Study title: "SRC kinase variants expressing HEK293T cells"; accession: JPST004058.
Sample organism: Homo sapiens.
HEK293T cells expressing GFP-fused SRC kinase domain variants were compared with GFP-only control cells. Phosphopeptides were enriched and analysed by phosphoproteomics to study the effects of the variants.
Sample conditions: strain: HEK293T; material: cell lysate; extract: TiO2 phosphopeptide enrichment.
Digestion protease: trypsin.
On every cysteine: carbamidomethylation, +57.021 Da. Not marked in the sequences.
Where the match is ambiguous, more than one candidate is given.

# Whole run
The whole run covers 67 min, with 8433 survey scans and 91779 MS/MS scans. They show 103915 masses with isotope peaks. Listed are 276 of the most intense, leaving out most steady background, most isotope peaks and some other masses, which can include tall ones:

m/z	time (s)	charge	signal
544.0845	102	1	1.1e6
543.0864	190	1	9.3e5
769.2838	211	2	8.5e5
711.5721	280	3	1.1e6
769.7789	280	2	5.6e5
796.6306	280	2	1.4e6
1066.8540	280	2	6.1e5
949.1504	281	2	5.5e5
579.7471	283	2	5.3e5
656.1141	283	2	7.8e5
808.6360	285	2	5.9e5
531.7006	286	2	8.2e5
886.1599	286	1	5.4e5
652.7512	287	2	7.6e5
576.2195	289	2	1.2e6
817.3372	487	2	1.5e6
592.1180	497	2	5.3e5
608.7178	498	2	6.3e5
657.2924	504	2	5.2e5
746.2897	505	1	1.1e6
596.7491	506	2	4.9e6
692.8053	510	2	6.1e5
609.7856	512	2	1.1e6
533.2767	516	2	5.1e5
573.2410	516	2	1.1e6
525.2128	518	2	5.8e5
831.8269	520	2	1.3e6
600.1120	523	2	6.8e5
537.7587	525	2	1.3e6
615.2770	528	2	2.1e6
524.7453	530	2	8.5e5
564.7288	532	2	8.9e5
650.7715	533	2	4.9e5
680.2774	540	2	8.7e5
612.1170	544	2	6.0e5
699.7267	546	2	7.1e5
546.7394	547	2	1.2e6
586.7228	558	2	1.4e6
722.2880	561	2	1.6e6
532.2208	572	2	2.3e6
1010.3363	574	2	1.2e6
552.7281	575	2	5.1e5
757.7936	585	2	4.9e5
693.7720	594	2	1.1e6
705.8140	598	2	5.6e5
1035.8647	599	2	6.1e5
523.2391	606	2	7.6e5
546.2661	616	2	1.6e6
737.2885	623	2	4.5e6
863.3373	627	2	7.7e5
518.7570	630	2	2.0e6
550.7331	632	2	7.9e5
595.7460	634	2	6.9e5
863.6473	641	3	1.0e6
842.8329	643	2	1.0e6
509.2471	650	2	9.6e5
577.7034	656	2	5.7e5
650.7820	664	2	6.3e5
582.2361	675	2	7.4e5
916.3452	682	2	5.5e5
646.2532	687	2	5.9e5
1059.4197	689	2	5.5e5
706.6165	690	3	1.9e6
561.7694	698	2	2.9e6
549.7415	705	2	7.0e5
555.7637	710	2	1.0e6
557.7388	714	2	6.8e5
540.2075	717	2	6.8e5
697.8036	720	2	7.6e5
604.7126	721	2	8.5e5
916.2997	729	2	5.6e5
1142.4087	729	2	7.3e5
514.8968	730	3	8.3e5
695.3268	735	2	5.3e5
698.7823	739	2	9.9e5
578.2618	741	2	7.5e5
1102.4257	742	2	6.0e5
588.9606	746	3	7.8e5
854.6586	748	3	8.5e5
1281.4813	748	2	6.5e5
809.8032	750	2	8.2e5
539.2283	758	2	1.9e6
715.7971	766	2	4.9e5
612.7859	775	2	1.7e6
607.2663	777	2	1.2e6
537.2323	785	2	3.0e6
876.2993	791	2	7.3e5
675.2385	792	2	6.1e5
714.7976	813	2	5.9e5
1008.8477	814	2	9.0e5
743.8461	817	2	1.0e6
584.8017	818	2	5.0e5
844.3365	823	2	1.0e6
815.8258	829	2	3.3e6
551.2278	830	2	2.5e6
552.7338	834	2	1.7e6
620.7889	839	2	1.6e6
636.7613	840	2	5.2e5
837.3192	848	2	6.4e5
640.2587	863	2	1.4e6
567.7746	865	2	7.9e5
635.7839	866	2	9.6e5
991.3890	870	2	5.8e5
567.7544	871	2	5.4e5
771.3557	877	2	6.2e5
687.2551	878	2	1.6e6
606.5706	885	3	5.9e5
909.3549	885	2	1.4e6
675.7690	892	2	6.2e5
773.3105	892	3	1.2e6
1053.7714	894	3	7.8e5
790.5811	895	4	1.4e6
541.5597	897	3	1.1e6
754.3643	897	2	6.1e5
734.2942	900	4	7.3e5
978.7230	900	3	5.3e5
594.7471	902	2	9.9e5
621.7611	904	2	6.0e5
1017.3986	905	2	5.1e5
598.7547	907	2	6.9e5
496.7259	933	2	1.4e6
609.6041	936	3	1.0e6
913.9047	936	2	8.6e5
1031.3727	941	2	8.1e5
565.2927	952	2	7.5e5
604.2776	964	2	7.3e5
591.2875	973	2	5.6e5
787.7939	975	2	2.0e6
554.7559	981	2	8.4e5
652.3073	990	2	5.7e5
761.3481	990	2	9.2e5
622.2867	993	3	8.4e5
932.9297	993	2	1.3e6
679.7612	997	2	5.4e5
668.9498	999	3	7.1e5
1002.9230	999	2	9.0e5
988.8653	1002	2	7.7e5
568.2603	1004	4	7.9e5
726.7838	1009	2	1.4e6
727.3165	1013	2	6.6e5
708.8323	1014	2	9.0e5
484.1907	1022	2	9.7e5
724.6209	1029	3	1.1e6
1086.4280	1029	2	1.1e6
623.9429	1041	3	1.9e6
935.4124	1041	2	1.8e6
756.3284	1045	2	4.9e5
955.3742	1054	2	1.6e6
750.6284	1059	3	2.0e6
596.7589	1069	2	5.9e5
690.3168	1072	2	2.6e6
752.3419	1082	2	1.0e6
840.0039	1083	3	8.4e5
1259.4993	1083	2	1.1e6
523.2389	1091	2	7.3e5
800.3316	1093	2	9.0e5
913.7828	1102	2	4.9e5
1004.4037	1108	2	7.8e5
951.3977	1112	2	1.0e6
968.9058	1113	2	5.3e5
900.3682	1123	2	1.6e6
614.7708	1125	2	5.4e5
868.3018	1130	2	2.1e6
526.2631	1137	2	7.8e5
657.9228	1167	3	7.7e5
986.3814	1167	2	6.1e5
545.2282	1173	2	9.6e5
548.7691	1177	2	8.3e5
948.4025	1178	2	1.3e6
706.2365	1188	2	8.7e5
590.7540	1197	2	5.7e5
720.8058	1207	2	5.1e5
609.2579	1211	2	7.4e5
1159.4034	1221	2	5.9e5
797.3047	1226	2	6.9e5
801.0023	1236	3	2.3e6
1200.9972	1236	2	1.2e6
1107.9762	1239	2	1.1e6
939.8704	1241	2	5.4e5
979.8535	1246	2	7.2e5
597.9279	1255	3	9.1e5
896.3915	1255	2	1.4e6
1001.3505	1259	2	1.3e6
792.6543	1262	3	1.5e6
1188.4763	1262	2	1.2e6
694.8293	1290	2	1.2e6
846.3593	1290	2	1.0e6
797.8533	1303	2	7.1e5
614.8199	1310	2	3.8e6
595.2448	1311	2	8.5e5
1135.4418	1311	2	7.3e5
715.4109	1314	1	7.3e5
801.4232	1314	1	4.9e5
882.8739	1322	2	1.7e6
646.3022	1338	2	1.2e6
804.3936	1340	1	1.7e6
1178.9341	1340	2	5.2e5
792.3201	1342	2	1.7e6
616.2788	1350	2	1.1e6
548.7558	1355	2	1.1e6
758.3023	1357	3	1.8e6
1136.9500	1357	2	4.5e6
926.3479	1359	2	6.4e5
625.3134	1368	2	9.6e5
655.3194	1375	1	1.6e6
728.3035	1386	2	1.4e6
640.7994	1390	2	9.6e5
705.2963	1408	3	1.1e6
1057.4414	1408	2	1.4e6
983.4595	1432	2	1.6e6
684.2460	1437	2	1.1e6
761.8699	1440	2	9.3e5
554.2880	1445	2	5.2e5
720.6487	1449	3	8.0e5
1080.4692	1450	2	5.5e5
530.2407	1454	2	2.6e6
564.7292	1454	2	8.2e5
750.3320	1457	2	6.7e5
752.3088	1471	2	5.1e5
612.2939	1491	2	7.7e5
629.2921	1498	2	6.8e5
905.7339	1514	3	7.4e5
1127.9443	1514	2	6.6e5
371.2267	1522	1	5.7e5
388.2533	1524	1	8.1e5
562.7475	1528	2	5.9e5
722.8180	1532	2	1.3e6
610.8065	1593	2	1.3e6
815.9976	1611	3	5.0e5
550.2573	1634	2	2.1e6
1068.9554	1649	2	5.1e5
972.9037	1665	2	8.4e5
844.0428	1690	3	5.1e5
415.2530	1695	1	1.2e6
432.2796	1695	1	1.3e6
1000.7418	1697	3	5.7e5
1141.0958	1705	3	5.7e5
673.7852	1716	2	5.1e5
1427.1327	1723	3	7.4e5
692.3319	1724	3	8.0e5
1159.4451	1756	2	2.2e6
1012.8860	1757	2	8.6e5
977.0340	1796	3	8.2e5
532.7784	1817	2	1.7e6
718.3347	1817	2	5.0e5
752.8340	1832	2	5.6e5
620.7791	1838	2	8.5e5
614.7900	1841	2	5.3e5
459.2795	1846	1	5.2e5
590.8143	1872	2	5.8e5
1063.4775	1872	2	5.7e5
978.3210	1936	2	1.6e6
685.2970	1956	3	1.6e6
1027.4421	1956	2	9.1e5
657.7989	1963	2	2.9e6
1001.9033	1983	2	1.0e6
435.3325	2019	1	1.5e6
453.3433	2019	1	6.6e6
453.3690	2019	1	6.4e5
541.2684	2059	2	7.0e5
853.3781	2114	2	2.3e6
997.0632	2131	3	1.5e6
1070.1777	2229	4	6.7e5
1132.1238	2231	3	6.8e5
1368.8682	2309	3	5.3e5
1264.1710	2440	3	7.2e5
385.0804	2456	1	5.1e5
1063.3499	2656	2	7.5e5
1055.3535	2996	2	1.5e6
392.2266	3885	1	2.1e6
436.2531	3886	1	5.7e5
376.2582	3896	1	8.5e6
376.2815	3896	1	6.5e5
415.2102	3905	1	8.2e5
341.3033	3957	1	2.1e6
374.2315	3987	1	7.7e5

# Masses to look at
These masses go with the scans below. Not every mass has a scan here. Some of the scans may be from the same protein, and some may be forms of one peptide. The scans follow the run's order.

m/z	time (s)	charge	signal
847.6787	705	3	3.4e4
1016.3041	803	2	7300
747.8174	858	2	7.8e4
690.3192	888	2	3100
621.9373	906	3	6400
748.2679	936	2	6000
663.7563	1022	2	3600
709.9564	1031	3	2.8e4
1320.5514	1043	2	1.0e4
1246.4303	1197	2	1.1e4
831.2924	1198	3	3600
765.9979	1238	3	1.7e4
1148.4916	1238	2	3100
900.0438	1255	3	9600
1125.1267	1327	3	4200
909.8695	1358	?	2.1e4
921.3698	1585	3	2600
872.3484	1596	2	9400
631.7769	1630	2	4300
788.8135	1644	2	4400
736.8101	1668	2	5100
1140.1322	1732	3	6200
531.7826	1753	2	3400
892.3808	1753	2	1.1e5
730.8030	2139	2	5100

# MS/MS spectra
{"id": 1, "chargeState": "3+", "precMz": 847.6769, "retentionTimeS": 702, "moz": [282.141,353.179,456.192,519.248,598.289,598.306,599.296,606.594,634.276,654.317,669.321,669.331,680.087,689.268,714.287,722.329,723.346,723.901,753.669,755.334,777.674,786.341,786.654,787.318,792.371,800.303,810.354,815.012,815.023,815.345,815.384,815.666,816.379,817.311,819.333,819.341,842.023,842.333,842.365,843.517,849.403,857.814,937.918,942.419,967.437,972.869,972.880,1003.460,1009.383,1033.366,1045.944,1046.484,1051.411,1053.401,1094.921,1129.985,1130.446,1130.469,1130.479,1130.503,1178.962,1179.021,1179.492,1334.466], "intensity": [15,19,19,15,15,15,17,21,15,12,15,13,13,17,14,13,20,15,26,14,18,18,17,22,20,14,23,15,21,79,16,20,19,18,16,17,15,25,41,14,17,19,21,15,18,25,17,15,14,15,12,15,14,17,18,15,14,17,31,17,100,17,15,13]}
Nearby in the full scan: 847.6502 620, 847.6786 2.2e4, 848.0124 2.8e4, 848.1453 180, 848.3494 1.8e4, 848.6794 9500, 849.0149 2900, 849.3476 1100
Assignment: SPPASSAASADQHSQSGS(+79.97)SSDNTER
Posterior probability: 30%
Not ruled out: SPPASSAASADQHSQSGSS(+79.97)SDNTER [25%]; SPPASSAASADQHSQSGSSS(+79.97)DNTER [25%]; SPPASSAASADQHSQS(+79.97)GSSSDNTER [15%]
Positional isomers that this scan does not fully resolve.
Matched peaks (top candidate): 282.141 [b_3], 353.179 [b_4], 519.248 [y_4], 598.289 [b_7], 634.276 [y_5], 669.321 [b_8], 755.334 [b_16^2], 800.303 [y_14^2], 815.012 [prec-98^3], 857.814 [y_15^2], 942.419 [b_11], 1045.944 [y_21-98^2], 1051.411 [y_20^2], 1094.921 [y_21^2], 1129.985 [y_23-98^2], 1130.446 [y_22^2], 1130.479 [y_23-98^2 iso1], 1178.962 [y_23^2], 1334.466 [y_12]

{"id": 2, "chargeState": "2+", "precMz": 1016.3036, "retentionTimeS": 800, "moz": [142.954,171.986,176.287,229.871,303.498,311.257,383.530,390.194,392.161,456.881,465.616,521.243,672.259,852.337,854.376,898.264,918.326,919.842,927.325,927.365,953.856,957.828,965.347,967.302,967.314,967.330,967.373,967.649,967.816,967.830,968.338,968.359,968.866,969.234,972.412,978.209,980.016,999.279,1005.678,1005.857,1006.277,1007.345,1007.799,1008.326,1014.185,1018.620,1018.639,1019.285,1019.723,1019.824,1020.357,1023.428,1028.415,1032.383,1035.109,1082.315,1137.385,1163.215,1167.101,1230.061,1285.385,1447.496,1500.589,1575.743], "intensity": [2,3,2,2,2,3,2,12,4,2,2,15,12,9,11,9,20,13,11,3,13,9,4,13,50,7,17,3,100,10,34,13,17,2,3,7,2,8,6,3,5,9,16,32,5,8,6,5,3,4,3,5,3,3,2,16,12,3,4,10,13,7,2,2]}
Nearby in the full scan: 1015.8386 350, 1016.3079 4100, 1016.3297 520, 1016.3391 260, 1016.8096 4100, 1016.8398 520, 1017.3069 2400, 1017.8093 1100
Assignment: Y(+79.97)RS(+79.97)S(+79.97)EDSDSEDMENK
Posterior probability: 30%
Not ruled out: something unlisted [70%]
Matched peaks: 390.194 [y_3], 521.243 [y_4], 852.337 [y_7], 967.314 [prec-98^2], 967.373 [y_8], 978.209 [b_6], 1007.799 [prec-17^2]

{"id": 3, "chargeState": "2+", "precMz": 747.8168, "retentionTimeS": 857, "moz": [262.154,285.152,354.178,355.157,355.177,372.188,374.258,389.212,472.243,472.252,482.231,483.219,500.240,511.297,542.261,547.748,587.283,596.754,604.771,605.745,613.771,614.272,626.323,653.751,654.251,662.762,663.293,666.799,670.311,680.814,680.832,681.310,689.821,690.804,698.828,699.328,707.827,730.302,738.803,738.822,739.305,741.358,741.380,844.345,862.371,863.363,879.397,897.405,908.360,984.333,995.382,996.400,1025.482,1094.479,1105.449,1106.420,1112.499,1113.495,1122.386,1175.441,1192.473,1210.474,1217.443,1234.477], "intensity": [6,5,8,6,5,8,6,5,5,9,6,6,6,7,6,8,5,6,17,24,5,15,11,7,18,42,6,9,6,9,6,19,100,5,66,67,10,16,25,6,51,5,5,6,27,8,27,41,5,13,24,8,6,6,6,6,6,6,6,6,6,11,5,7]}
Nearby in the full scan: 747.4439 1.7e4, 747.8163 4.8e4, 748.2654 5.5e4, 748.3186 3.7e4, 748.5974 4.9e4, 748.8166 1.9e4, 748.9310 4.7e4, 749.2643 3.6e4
Assignment: GLNSQSS(+79.97)DDHLNK
Posterior probability: 98%
Matched peaks: 285.152 [b_3], 354.178 [b_4-18], 355.157 [b_4-17], 372.188 [b_4], 472.252 [a_5], 482.231 [b_5-18], 483.219 [b_5-17], 500.240 [b_5], 511.297 [y_4], 587.283 [b_6], 605.745 [y_10^2], 613.771 [y_11-98^2], 626.323 [y_5], 653.751 [y_11-18^2], 654.251 [y_11-17^2], 662.762 [y_11^2], 670.311 [y_12-98^2], 698.828 [prec-98^2], 699.328 [prec-98^2 iso1], 738.803 [prec-18^2], 739.305 [prec-17^2], 741.358 [y_6], 897.405 [y_8-98], 908.360 [y_7], 984.333 [b_9], 995.382 [y_8], 1025.482 [y_9-98], 1105.449 [y_9-18], 1106.420 [y_9-17], 1112.499 [y_10-98], 1113.495 [y_10-98 iso1], 1192.473 [y_10-18], 1210.474 [y_10], 1217.443 [b_11-17], 1234.477 [b_11]

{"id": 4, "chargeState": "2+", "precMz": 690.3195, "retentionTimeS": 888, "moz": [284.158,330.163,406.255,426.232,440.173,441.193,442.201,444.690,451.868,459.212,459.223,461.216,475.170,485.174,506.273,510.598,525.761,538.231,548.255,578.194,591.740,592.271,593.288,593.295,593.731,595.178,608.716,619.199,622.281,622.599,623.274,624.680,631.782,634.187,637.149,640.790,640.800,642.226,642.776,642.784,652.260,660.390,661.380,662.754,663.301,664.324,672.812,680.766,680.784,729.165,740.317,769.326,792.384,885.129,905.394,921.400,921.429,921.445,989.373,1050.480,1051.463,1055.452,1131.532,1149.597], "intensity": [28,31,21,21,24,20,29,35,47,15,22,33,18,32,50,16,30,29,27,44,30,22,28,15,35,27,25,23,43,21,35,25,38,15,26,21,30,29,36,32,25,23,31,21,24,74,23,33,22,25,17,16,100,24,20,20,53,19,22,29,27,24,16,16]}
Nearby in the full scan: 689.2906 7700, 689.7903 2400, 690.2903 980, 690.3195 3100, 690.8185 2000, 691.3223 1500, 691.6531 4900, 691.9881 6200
Assignment: ETVEEQASTTER
Posterior probability: 90%
Matched peaks: 330.163 [b_3], 441.193 [b_4-18], 459.212 [b_4], 461.216 [y_8^2], 593.288 [y_5], 664.324 [y_6], 769.326 [b_7-18], 792.384 [y_7], 921.429 [y_8], 1050.480 [y_9], 1131.532 [y_10-18]

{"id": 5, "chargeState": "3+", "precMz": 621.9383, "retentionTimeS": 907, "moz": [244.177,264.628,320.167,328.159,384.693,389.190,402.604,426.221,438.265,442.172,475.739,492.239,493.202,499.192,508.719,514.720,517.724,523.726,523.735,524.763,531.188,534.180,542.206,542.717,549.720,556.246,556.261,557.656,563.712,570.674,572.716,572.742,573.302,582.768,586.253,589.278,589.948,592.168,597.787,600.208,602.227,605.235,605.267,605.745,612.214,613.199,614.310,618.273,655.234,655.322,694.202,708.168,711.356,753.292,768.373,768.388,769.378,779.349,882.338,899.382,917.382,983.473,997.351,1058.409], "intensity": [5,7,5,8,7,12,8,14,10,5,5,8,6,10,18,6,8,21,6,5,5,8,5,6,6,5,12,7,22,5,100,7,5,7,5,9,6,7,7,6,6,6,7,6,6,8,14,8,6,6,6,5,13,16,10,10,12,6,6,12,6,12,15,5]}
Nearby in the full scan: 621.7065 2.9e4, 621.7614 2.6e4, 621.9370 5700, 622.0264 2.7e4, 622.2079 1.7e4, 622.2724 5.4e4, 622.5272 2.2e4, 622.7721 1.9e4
Assignment: RSNS(+79.97)EVEDVGPTSHNR
Posterior probability: 55%
Not ruled out: RS(+79.97)NSEVEDVGPTSHNR [45%]
Positional isomers that this scan does not fully resolve.
Matched peaks (top candidate): 328.159 [b_6-98^2], 384.693 [y_7^2], 426.221 [y_3], 499.192 [b_8^2], 556.246 [b_5-98], 556.261 [y_10^2], 589.278 [prec-98^3], 614.310 [y_5], 655.322 [b_6-98], 711.356 [y_6], 753.292 [b_6], 768.373 [y_7], 882.338 [b_7], 899.382 [b_8-98], 997.351 [b_8]

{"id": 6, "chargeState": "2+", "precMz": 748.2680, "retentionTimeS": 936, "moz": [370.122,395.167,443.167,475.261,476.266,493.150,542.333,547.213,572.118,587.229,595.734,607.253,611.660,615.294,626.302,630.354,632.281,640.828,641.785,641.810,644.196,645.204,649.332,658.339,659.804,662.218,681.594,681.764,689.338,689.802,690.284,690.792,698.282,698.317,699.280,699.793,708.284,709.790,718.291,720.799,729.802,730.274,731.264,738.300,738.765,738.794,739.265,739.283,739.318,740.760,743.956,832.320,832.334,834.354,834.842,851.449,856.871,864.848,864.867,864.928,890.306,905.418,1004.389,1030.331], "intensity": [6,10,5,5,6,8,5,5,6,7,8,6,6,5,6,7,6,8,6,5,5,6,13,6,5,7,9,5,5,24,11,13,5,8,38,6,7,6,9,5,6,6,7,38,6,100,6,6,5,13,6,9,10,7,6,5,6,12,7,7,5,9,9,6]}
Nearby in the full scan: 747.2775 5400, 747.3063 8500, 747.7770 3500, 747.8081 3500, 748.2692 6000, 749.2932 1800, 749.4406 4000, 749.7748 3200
Assignment: HSST(+79.97)PNSS(+79.97)EFSR
Posterior probability: 10%
Not ruled out: HSST(+79.97)PNS(+79.97)SEFSR [10%]; HSS(+79.97)TPNSS(+79.97)EFSR [5%]; HSST(+79.97)PNSSEFS(+79.97)R [5%]; something unlisted [70%]
Positional isomers that this scan does not fully resolve.
Matched peaks (top candidate): 395.167 [b_4-98], 493.150 [b_4], 587.229 [y_10-98^2], 699.280 [prec-98^2], 739.265 [prec-18^2], 905.418 [y_8-98]

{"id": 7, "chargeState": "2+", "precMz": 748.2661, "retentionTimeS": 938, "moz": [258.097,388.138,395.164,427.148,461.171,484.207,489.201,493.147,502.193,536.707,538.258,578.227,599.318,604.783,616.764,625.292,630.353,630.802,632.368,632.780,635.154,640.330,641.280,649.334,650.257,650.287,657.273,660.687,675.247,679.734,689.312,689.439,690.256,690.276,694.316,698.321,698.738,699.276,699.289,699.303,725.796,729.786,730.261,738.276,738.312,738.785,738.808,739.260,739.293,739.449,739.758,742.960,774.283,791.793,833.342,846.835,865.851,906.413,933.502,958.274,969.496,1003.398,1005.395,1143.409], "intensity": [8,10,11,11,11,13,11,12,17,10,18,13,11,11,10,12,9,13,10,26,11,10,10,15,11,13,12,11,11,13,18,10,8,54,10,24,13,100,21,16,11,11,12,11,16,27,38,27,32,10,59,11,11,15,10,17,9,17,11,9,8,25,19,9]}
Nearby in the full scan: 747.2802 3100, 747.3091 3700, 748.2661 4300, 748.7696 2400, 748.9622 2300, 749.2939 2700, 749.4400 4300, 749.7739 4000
Assignment: HS(+79.97)STPNS(+79.97)SEFSR
Posterior probability: 35%
Not ruled out: HSST(+79.97)PNS(+79.97)SEFSR [25%]; HSS(+79.97)TPNS(+79.97)SEFSR [20%]; something unlisted [20%]
Positional isomers that this scan does not fully resolve.
Matched peaks (top candidate): 388.138 [y_6-17^2], 395.164 [b_4-98], 493.147 [b_4], 502.193 [y_8^2], 538.258 [y_4], 625.292 [y_5], 679.734 [y_11^2], 694.316 [y_6-98], 699.276 [prec-98^2], 739.260 [prec-18^2], 739.758 [prec-17^2], 774.283 [y_6-18], 958.274 [b_8], 1003.398 [y_8]

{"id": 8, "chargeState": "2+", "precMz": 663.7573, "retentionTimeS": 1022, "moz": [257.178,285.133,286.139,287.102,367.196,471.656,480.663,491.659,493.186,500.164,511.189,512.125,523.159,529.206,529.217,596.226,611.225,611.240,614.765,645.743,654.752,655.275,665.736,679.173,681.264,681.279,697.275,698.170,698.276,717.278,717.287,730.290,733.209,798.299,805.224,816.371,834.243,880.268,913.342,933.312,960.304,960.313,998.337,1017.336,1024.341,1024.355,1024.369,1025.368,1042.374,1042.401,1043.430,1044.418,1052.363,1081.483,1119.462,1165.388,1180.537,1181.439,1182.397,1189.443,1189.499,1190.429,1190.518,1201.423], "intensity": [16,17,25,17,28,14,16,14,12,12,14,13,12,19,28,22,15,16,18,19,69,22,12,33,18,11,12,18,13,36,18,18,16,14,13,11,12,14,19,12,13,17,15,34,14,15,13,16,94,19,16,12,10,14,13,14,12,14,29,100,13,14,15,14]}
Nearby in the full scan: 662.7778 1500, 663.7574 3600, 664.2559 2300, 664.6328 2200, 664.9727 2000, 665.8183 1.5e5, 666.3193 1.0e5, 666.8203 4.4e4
Assignment: HFEDTSY(+79.97)GYK
Posterior probability: 98%
Matched peaks: 285.133 [b_2], 367.196 [y_3], 471.656 [b_7-18^2], 480.663 [b_7^2], 500.164 [b_8-18^2], 511.189 [b_4-18], 529.206 [b_4], 614.765 [prec-98^2], 654.752 [prec-18^2], 717.287 [b_6], 798.299 [y_6], 913.342 [y_7], 960.313 [b_7], 1017.336 [b_8], 1024.369 [y_8-18], 1025.368 [y_8-17], 1042.374 [y_8], 1189.443 [y_9]

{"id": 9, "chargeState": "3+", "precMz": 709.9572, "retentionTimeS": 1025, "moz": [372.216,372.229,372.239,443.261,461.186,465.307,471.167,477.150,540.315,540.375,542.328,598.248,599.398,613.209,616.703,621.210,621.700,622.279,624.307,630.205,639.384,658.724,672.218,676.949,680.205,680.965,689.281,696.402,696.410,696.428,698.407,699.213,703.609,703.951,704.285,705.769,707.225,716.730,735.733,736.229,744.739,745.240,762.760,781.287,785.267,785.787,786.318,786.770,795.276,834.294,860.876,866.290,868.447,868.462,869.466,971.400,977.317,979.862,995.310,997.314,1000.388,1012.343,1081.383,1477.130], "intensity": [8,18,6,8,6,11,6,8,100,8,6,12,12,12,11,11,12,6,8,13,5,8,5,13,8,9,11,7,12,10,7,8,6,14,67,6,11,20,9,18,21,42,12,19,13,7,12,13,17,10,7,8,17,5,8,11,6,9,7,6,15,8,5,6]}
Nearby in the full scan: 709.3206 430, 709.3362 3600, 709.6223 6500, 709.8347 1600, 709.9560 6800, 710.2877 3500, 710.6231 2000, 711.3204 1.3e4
Assignment: QGSEHTY(+79.97)ESCGDGVPAPQK with an M+1 precursor
Posterior probability: 80%
Not ruled out: QGS(+79.97)EHTYESCGDGVPAPQK with an M+1 precursor [5%]; QGSEHT(+79.97)YESCGDGVPAPQK with an M+1 precursor [5%]
Positional isomers that this scan does not fully resolve.
Matched peaks (top candidate): 372.229 [y_3], 443.261 [y_4], 540.315 [y_5], 621.210 [b_10-18^2], 621.700 [b_10-17^2], 630.205 [b_10^2], 639.384 [y_6], 658.724 [b_11^2], 696.402 [y_7], 703.609 [prec-18^3], 703.951 [prec-17^3], 704.285 [prec-17^3 iso1], 707.225 [b_12-18^2], 735.733 [b_13-18^2], 736.229 [b_13-17^2], 744.739 [b_13^2], 745.240 [b_13^2 iso1], 785.267 [b_14-18^2], 786.318 [y_14-17^2], 834.294 [b_15-17^2], 868.447 [y_9], 971.400 [y_17^2], 995.310 [b_8-17], 1012.343 [b_8]

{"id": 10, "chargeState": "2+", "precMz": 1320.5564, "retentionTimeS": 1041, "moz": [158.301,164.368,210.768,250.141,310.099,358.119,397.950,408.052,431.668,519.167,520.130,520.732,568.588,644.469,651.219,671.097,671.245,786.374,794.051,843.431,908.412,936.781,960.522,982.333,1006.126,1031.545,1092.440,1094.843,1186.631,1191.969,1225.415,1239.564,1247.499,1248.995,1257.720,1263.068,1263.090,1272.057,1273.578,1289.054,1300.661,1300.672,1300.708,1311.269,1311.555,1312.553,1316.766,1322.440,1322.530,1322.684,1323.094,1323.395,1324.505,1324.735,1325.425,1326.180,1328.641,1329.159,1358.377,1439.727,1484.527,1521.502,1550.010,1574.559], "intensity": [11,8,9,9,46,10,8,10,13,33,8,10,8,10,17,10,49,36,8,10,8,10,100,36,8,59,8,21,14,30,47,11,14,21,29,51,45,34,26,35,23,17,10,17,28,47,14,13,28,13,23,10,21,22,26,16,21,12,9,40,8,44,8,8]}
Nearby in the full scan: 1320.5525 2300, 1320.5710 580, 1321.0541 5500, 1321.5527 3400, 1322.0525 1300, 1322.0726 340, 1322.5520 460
Assignment: M(+15.99)AEESSSSSSSSS(+79.97)PTAATSQQQQLK
Posterior probability: 35%
Not ruled out: M(+15.99)AEESSSSSSSS(+79.97)SPTAATSQQQQLK [10%]; M(+15.99)AEESSSSSSS(+79.97)SSPTAATSQQQQLK [5%]; something unlisted [50%]
Positional isomers that this scan does not fully resolve.
Matched peaks (top candidate): 651.219 [b_6], 908.412 [y_17^2], 960.522 [y_8], 1031.545 [y_9], 1300.672 [y_12], 1311.555 [prec-18^2]

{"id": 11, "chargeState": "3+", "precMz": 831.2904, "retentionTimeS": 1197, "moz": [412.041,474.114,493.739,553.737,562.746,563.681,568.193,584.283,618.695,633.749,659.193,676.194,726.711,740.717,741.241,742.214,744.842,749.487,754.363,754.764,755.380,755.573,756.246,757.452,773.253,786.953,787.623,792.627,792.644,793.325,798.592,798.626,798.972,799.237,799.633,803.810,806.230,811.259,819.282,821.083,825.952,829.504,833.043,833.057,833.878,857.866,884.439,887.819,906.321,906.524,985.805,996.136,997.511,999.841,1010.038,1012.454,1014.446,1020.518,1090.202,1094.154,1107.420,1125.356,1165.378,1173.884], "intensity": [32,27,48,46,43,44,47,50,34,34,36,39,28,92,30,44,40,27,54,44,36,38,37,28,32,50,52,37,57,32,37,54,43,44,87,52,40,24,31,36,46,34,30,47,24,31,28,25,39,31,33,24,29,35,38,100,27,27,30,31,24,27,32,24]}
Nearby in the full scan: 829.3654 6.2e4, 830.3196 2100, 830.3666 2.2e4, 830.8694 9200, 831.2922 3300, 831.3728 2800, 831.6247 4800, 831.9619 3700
Assignment: EDRENS(+79.97)DDT(+79.97)EEEEEEVSYK
Posterior probability: 90%
Matched peaks: 562.746 [y_9-17^2], 676.194 [b_10^2], 740.717 [b_11^2], 754.363 [y_6], 756.246 [b_12-98^2], 798.626 [prec-98^3], 811.259 [b_6], 1012.454 [y_8]

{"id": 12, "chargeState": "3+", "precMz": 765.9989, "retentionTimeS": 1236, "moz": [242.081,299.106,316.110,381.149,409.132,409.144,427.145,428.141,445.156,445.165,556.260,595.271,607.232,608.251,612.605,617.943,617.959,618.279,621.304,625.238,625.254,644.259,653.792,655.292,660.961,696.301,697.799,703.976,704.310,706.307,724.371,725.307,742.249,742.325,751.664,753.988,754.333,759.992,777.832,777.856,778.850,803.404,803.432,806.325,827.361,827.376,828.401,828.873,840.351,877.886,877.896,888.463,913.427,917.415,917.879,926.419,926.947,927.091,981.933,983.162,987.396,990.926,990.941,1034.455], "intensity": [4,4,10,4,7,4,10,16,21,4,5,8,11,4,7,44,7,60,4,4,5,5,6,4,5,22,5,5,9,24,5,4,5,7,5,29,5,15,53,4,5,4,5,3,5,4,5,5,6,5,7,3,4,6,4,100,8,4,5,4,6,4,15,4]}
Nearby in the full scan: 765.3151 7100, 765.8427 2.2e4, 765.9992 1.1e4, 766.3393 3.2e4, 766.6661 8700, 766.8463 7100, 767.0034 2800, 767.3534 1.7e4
Assignment: EGEEPTVYSDEEEPKDESAR
Posterior probability: 90%
Matched peaks: 316.110 [b_3], 427.145 [b_4-18], 445.156 [b_4], 595.271 [y_10^2], 625.254 [b_6-18], 660.961 [y_17^3], 696.301 [y_12^2], 703.976 [y_18^3], 704.310 [y_18^3 iso1], 742.325 [b_7], 759.992 [prec-18^3], 777.832 [y_13^2], 827.361 [y_14^2], 877.886 [y_15^2], 913.427 [y_8-18], 917.415 [y_16-18^2], 917.879 [b_16^2], 926.419 [y_16^2], 981.933 [y_17-18^2], 990.941 [y_17^2]

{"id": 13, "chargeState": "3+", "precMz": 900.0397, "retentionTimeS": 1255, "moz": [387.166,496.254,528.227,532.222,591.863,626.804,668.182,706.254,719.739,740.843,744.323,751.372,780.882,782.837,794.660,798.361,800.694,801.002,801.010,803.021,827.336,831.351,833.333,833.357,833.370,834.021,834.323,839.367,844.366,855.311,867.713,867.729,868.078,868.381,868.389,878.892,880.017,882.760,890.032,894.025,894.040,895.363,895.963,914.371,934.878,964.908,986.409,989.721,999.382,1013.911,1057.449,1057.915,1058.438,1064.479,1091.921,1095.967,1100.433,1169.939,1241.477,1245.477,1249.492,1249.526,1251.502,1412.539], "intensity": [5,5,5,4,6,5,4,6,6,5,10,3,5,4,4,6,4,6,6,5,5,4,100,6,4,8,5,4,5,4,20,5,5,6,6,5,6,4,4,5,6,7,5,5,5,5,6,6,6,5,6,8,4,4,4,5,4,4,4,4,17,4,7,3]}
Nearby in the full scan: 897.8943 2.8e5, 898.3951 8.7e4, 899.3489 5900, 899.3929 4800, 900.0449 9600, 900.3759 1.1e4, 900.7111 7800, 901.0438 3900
Assignment: SIPNSSSGPYGSQDS(+79.97)VHSSPEDGGGGR
Posterior probability: 20%
Not ruled out: SIPNSSSGPY(+79.97)GSQDSVHSSPEDGGGGR [10%]; SIPNSSS(+79.97)GPYGSQDSVHSSPEDGGGGR [5%]; SIPNSS(+79.97)SGPYGSQDSVHSSPEDGGGGR [5%]; something unlisted [60%]
Positional isomers that this scan does not fully resolve.
Matched peaks (top candidate): 528.227 [y_11^2], 744.323 [y_8], 831.351 [y_9], 833.333 [y_25^3], 894.040 [prec-18^3], 1091.921 [y_22-17^2], 1100.433 [y_22^2], 1249.492 [y_25^2]

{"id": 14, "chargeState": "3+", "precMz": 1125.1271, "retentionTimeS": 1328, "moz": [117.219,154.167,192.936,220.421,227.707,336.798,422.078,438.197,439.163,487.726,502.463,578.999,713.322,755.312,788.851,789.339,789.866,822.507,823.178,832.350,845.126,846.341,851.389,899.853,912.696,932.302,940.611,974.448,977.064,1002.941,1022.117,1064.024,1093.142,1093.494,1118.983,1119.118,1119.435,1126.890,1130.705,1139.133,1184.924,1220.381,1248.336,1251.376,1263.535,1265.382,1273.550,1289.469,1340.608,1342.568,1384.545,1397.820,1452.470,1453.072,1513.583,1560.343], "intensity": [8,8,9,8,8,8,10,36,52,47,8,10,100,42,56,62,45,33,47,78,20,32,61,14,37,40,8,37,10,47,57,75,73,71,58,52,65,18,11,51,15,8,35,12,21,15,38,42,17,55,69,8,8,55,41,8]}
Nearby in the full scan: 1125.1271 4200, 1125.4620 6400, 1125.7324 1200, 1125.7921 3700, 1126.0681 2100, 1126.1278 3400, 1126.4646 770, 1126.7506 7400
Assignment: QPGSTAQY(+79.97)DAGAGSPEAEPTDSDSPPSSSADASR
Posterior probability: 55%
Not ruled out: something unlisted [45%]
Matched peaks: 487.726 [y_10^2], 788.851 [y_16^2], 974.448 [y_10], 1119.118 [prec-18^3], 1119.435 [prec-17^3], 1263.535 [y_13]

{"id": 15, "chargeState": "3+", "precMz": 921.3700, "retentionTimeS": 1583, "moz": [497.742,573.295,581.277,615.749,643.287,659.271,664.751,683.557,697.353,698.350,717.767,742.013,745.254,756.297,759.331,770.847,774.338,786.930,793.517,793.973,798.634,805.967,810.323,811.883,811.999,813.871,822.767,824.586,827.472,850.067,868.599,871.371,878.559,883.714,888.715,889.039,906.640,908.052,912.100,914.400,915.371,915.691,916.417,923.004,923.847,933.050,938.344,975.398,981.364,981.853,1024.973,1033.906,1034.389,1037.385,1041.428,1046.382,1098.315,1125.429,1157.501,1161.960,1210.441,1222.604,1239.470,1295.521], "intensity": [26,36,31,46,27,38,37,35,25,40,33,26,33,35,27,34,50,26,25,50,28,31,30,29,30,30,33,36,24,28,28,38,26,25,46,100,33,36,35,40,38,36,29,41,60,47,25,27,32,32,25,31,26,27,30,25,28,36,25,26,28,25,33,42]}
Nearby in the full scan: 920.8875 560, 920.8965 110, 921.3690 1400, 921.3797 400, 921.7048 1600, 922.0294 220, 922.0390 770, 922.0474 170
Assignment: RQPMPSPS(+79.97)EGSLSS(+79.97)GGMDQGSDAPAR
Posterior probability: 20%
Not ruled out: RQPMPSPS(+79.97)EGSLS(+79.97)SGGMDQGSDAPAR [10%]; RQPMPSPSEGS(+79.97)LSS(+79.97)GGMDQGSDAPAR [10%]; RQPMPSPS(+79.97)EGS(+79.97)LSSGGMDQGSDAPAR [10%]; something unlisted [50%]
Positional isomers that this scan does not fully resolve.
Matched peaks (top candidate): 659.271 [y_14-98^2], 664.751 [y_13^2], 697.353 [b_6], 756.297 [y_15-17^2], 759.331 [y_16-98^2], 888.715 [prec-98^3], 915.371 [prec-18^3], 915.691 [prec-17^3], 916.417 [y_9], 923.847 [b_17^2], 981.364 [b_18^2], 1125.429 [y_22^2], 1210.441 [b_23^2], 1239.470 [y_24^2]

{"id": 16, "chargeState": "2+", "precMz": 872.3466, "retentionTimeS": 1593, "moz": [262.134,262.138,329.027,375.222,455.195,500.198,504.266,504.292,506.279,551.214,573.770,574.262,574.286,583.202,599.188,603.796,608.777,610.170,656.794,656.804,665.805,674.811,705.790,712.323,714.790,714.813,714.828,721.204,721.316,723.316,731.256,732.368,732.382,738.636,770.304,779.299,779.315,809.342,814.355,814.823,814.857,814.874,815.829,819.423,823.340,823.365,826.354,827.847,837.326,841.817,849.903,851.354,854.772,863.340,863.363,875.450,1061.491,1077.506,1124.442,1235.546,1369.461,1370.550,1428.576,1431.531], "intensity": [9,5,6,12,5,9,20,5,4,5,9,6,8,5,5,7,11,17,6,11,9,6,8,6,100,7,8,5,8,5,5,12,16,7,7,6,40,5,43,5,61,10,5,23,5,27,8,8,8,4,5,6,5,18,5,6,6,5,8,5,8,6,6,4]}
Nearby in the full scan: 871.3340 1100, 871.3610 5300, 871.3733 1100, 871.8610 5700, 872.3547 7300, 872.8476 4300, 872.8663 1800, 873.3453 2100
Assignment: ADEPSS(+79.97)EESDLEIDK
Posterior probability: 90%
Not ruled out: ADEPS(+79.97)SEESDLEIDK [5%]
Positional isomers that this scan does not fully resolve.
Matched peaks (top candidate): 262.138 [y_2], 375.222 [y_3], 500.198 [b_5], 504.266 [y_4], 573.770 [y_10-98^2], 665.805 [y_12-98^2], 705.790 [y_12-18^2], 714.790 [y_12^2], 732.382 [y_6], 770.304 [y_13-18^2], 779.315 [y_13^2], 819.423 [y_7], 823.365 [prec-98^2], 863.340 [prec-18^2], 1077.506 [y_9], 1369.461 [b_12], 1428.576 [y_12]

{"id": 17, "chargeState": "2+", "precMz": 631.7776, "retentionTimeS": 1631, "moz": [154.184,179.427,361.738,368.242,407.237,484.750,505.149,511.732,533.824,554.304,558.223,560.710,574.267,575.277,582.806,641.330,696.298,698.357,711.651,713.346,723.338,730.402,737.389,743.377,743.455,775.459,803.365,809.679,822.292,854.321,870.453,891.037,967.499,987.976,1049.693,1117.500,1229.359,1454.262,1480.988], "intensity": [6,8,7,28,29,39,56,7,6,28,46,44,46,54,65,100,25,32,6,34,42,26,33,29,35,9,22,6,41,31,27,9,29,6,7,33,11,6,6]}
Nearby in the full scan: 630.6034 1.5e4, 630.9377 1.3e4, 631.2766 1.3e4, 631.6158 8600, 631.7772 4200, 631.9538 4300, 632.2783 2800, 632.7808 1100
Assignment: QS(+79.97)PQTSFPYK
Posterior probability: 90%
Matched peaks: 407.237 [y_3], 554.304 [y_4], 641.330 [y_5], 967.499 [y_8]

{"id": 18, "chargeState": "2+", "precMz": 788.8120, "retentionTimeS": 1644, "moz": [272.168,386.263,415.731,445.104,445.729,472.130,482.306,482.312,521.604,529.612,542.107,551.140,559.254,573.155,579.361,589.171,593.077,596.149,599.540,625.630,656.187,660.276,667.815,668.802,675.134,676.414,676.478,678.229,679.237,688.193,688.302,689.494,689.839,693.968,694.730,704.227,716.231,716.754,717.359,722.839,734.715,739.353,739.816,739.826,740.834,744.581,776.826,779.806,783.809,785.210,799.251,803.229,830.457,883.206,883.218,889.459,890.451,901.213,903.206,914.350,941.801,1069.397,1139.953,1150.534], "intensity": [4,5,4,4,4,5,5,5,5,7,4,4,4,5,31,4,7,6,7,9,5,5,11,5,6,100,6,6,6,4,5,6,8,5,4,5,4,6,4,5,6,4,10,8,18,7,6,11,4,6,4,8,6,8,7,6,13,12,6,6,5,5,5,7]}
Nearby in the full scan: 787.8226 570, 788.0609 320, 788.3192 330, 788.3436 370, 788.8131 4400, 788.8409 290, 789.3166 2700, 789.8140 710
Assignment: SGDS(+79.97)DDDEPPPLPR
Posterior probability: 50%
Not ruled out: S(+79.97)GDSDDDEPPPLPR [35%]; something unlisted [15%]
Positional isomers that this scan does not fully resolve.
Matched peaks (top candidate): 272.168 [y_2], 482.306 [y_4], 542.107 [b_5], 579.361 [y_5], 676.414 [y_6], 739.826 [prec-98^2], 779.806 [prec-18^2], 803.229 [b_8-98], 883.206 [b_8-18], 901.213 [b_8], 1150.534 [y_10]

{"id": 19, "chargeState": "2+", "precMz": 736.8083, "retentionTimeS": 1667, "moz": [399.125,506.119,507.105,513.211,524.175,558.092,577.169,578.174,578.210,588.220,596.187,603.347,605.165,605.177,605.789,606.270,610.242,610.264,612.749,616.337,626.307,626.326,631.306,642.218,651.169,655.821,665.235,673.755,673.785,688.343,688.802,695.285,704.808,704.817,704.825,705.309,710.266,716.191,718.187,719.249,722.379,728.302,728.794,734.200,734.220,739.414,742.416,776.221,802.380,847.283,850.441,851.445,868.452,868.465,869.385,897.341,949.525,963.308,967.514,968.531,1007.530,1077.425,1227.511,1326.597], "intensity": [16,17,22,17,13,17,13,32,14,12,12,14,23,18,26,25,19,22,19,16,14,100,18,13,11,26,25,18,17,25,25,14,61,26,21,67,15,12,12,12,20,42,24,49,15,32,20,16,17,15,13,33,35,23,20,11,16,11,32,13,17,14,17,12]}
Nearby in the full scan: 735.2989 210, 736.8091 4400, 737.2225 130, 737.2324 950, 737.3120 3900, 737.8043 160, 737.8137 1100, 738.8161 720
Assignment: M(+15.99)DY(+79.97)VEINIDHK
Posterior probability: 99%
Matched peaks: 577.169 [a_4], 605.165 [b_4], 605.789 [y_9^2], 626.326 [y_5], 704.808 [prec-64^2], 705.309 [prec-64^2 iso1], 716.191 [b_5-18], 722.379 [y_6-17], 728.302 [prec-17^2], 734.200 [b_5], 739.414 [y_6], 847.283 [b_6], 850.441 [y_7-18], 868.452 [y_7], 897.341 [b_7-64], 949.525 [y_8-18], 967.514 [y_8]

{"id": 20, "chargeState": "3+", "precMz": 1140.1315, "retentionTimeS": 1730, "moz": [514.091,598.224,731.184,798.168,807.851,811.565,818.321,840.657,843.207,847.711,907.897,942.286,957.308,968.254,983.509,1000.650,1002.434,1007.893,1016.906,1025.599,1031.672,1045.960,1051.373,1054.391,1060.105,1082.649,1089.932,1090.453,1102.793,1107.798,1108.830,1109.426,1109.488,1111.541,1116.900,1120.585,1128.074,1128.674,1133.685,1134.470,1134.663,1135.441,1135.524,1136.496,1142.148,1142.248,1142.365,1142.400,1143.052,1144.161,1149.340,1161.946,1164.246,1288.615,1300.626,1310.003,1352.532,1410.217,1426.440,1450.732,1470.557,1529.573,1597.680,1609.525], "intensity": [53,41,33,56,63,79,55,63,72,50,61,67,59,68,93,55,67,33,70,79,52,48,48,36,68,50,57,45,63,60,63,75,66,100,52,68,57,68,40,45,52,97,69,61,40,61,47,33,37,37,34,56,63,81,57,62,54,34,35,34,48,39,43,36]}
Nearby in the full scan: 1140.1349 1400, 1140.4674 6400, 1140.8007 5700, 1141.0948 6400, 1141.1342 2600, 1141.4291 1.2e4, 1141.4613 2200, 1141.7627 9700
Assignment: ESES(+79.97)ALMEDRDESEVSDEGGSPISSEGQEPR
Posterior probability: 30%
Not ruled out: ES(+79.97)ESALMEDRDESEVSDEGGSPISSEGQEPR [5%]; ESESALMEDRDES(+79.97)EVSDEGGSPISSEGQEPR [5%]; ESESALMEDRDESEVSDEGGSPISS(+79.97)EGQEPR [5%]; something unlisted [55%]
Positional isomers that this scan does not fully resolve.
Matched peaks (top candidate): 807.851 [y_16-17^2], 957.308 [b_8], 1051.373 [b_18-17^2], 1116.900 [b_20^2], 1134.470 [prec-17^3], 1300.626 [y_13], 1352.532 [b_25^2]

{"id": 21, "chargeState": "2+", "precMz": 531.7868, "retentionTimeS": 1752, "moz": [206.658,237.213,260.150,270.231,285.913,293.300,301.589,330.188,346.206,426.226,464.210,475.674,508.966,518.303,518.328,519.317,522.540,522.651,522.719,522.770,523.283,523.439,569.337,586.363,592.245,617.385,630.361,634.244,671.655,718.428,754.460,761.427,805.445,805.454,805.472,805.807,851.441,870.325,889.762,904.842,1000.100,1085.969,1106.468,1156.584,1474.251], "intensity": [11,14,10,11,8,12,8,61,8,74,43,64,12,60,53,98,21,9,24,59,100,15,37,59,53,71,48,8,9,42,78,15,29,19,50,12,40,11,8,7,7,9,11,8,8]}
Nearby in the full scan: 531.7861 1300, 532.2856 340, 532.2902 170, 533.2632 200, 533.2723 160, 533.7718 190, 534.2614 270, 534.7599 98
Assignment: QESTVMVLR
Posterior probability: 90%
Matched peaks: 518.303 [y_4], 522.770 [prec-18^2], 617.385 [y_5], 718.428 [y_6], 805.454 [y_7]

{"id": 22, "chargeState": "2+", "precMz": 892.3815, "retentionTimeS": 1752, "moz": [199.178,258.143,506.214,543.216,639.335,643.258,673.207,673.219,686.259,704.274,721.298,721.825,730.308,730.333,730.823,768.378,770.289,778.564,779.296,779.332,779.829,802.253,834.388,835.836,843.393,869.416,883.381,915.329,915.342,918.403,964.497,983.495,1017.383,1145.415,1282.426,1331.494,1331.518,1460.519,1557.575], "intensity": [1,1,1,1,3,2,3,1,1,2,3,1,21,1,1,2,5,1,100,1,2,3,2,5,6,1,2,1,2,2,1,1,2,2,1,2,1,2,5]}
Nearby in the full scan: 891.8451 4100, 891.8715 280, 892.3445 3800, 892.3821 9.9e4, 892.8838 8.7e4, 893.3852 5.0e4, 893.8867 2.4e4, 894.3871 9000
Assignment: LLPEGEETLES(+79.97)DDEK
Posterior probability: 99%
Matched peaks: 199.178 [a_2], 258.143 [y_2-18], 506.214 [y_4], 639.335 [b_6], 643.258 [internal-PEGEET], 673.207 [y_5], 704.274 [y_6-98], 730.308 [y_13-98^2], 768.378 [b_7], 770.289 [y_13-18^2], 779.296 [y_13^2], 802.253 [y_6], 835.836 [y_14^2], 843.393 [prec-98^2], 869.416 [b_8], 883.381 [prec-18^2], 915.329 [y_7], 918.403 [y_8-98], 964.497 [b_9-18], 1145.415 [y_9], 1331.494 [y_11], 1460.519 [y_12], 1557.575 [y_13]

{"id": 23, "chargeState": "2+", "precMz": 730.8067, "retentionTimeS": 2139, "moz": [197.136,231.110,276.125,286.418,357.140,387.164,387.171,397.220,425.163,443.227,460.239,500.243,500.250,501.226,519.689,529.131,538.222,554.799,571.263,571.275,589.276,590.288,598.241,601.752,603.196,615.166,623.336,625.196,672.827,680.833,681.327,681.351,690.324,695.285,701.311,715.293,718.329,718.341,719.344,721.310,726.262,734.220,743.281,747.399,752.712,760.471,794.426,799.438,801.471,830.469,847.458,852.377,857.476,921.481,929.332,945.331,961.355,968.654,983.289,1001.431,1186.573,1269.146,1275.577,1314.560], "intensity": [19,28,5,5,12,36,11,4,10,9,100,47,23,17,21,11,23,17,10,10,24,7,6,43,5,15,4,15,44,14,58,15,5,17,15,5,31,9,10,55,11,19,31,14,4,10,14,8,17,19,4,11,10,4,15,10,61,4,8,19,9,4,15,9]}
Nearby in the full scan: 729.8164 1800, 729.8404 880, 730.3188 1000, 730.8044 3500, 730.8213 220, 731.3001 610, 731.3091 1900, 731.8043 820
Assignment: (-17.03)-QFQLY(+79.97)EEPDTK
Posterior probability: 99%
Matched peaks: 231.110 [a_2], 387.164 [b_3], 460.239 [y_4], 500.250 [b_4], 571.275 [y_5-18], 589.276 [y_5], 601.752 [y_9^2], 718.329 [y_6], 726.262 [b_5-17], 743.281 [b_5], 961.355 [y_7]

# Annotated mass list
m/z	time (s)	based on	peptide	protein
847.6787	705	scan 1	SPPASSAASADQHSQSGS(+79.97)SSDNTER (site uncertain)	YAF2
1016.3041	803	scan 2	Y(+79.97)RS(+79.97)S(+79.97)EDSDSEDMENK (only a guess)	DDX10, if the peptide is right
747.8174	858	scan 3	GLNSQSS(+79.97)DDHLNK	POM121 (or a close relative)
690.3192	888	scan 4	ETVEEQASTTER	CUL4B
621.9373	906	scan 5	RSNS(+79.97)EVEDVGPTSHNR (site uncertain)	DDX10
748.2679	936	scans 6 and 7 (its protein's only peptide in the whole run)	HS(+79.97)STPNS(+79.97)SEFSR (site uncertain)	SREK1IP1 (rests on one peptide)
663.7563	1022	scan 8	HFEDTSY(+79.97)GYK	SESN1
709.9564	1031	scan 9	QGSEHTY(+79.97)ESCGDGVPAPQK with an M+1 precursor (site uncertain)	USP36
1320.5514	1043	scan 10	M(+15.99)AEESSSSSSSSS(+79.97)PTAATSQQQQLK (only a guess)	CUL4B, if the peptide is right
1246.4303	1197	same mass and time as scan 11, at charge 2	EDRENS(+79.97)DDT(+79.97)EEEEEEVSYK	ZNF652
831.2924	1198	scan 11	EDRENS(+79.97)DDT(+79.97)EEEEEEVSYK	ZNF652
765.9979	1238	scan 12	EGEEPTVYSDEEEPKDESAR	PGRMC1
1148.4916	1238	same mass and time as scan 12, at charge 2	EGEEPTVYSDEEEPKDESAR	PGRMC1
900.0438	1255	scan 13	SIPNSSSGPYGSQDS(+79.97)VHSSPEDGGGGR (only a guess)	ZNRF2, if the peptide is right
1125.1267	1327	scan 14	QPGSTAQY(+79.97)DAGAGSPEAEPTDSDSPPSSSADASR (uncertain)	GAK, if the peptide is right
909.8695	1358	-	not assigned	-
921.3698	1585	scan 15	RQPMPSPS(+79.97)EGSLSS(+79.97)GGMDQGSDAPAR (only a guess)	CDC42BPA, if the peptide is right
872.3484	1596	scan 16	ADEPSS(+79.97)EESDLEIDK (site uncertain)	ST13 (or a close relative)
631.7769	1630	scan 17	QS(+79.97)PQTSFPYK	MAP7D3
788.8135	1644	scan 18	SGDS(+79.97)DDDEPPPLPR (only a guess)	PGRMC1, if the peptide is right
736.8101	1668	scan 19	M(+15.99)DY(+79.97)VEINIDHK	HDLBP
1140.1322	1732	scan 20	ESES(+79.97)ALMEDRDESEVSDEGGSPISSEGQEPR (only a guess)	GAK, if the peptide is right
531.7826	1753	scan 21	QESTVMVLR	PUF60
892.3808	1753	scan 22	LLPEGEETLES(+79.97)DDEK	C1orf52
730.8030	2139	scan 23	(-17.03)-QFQLY(+79.97)EEPDTK	AKAP8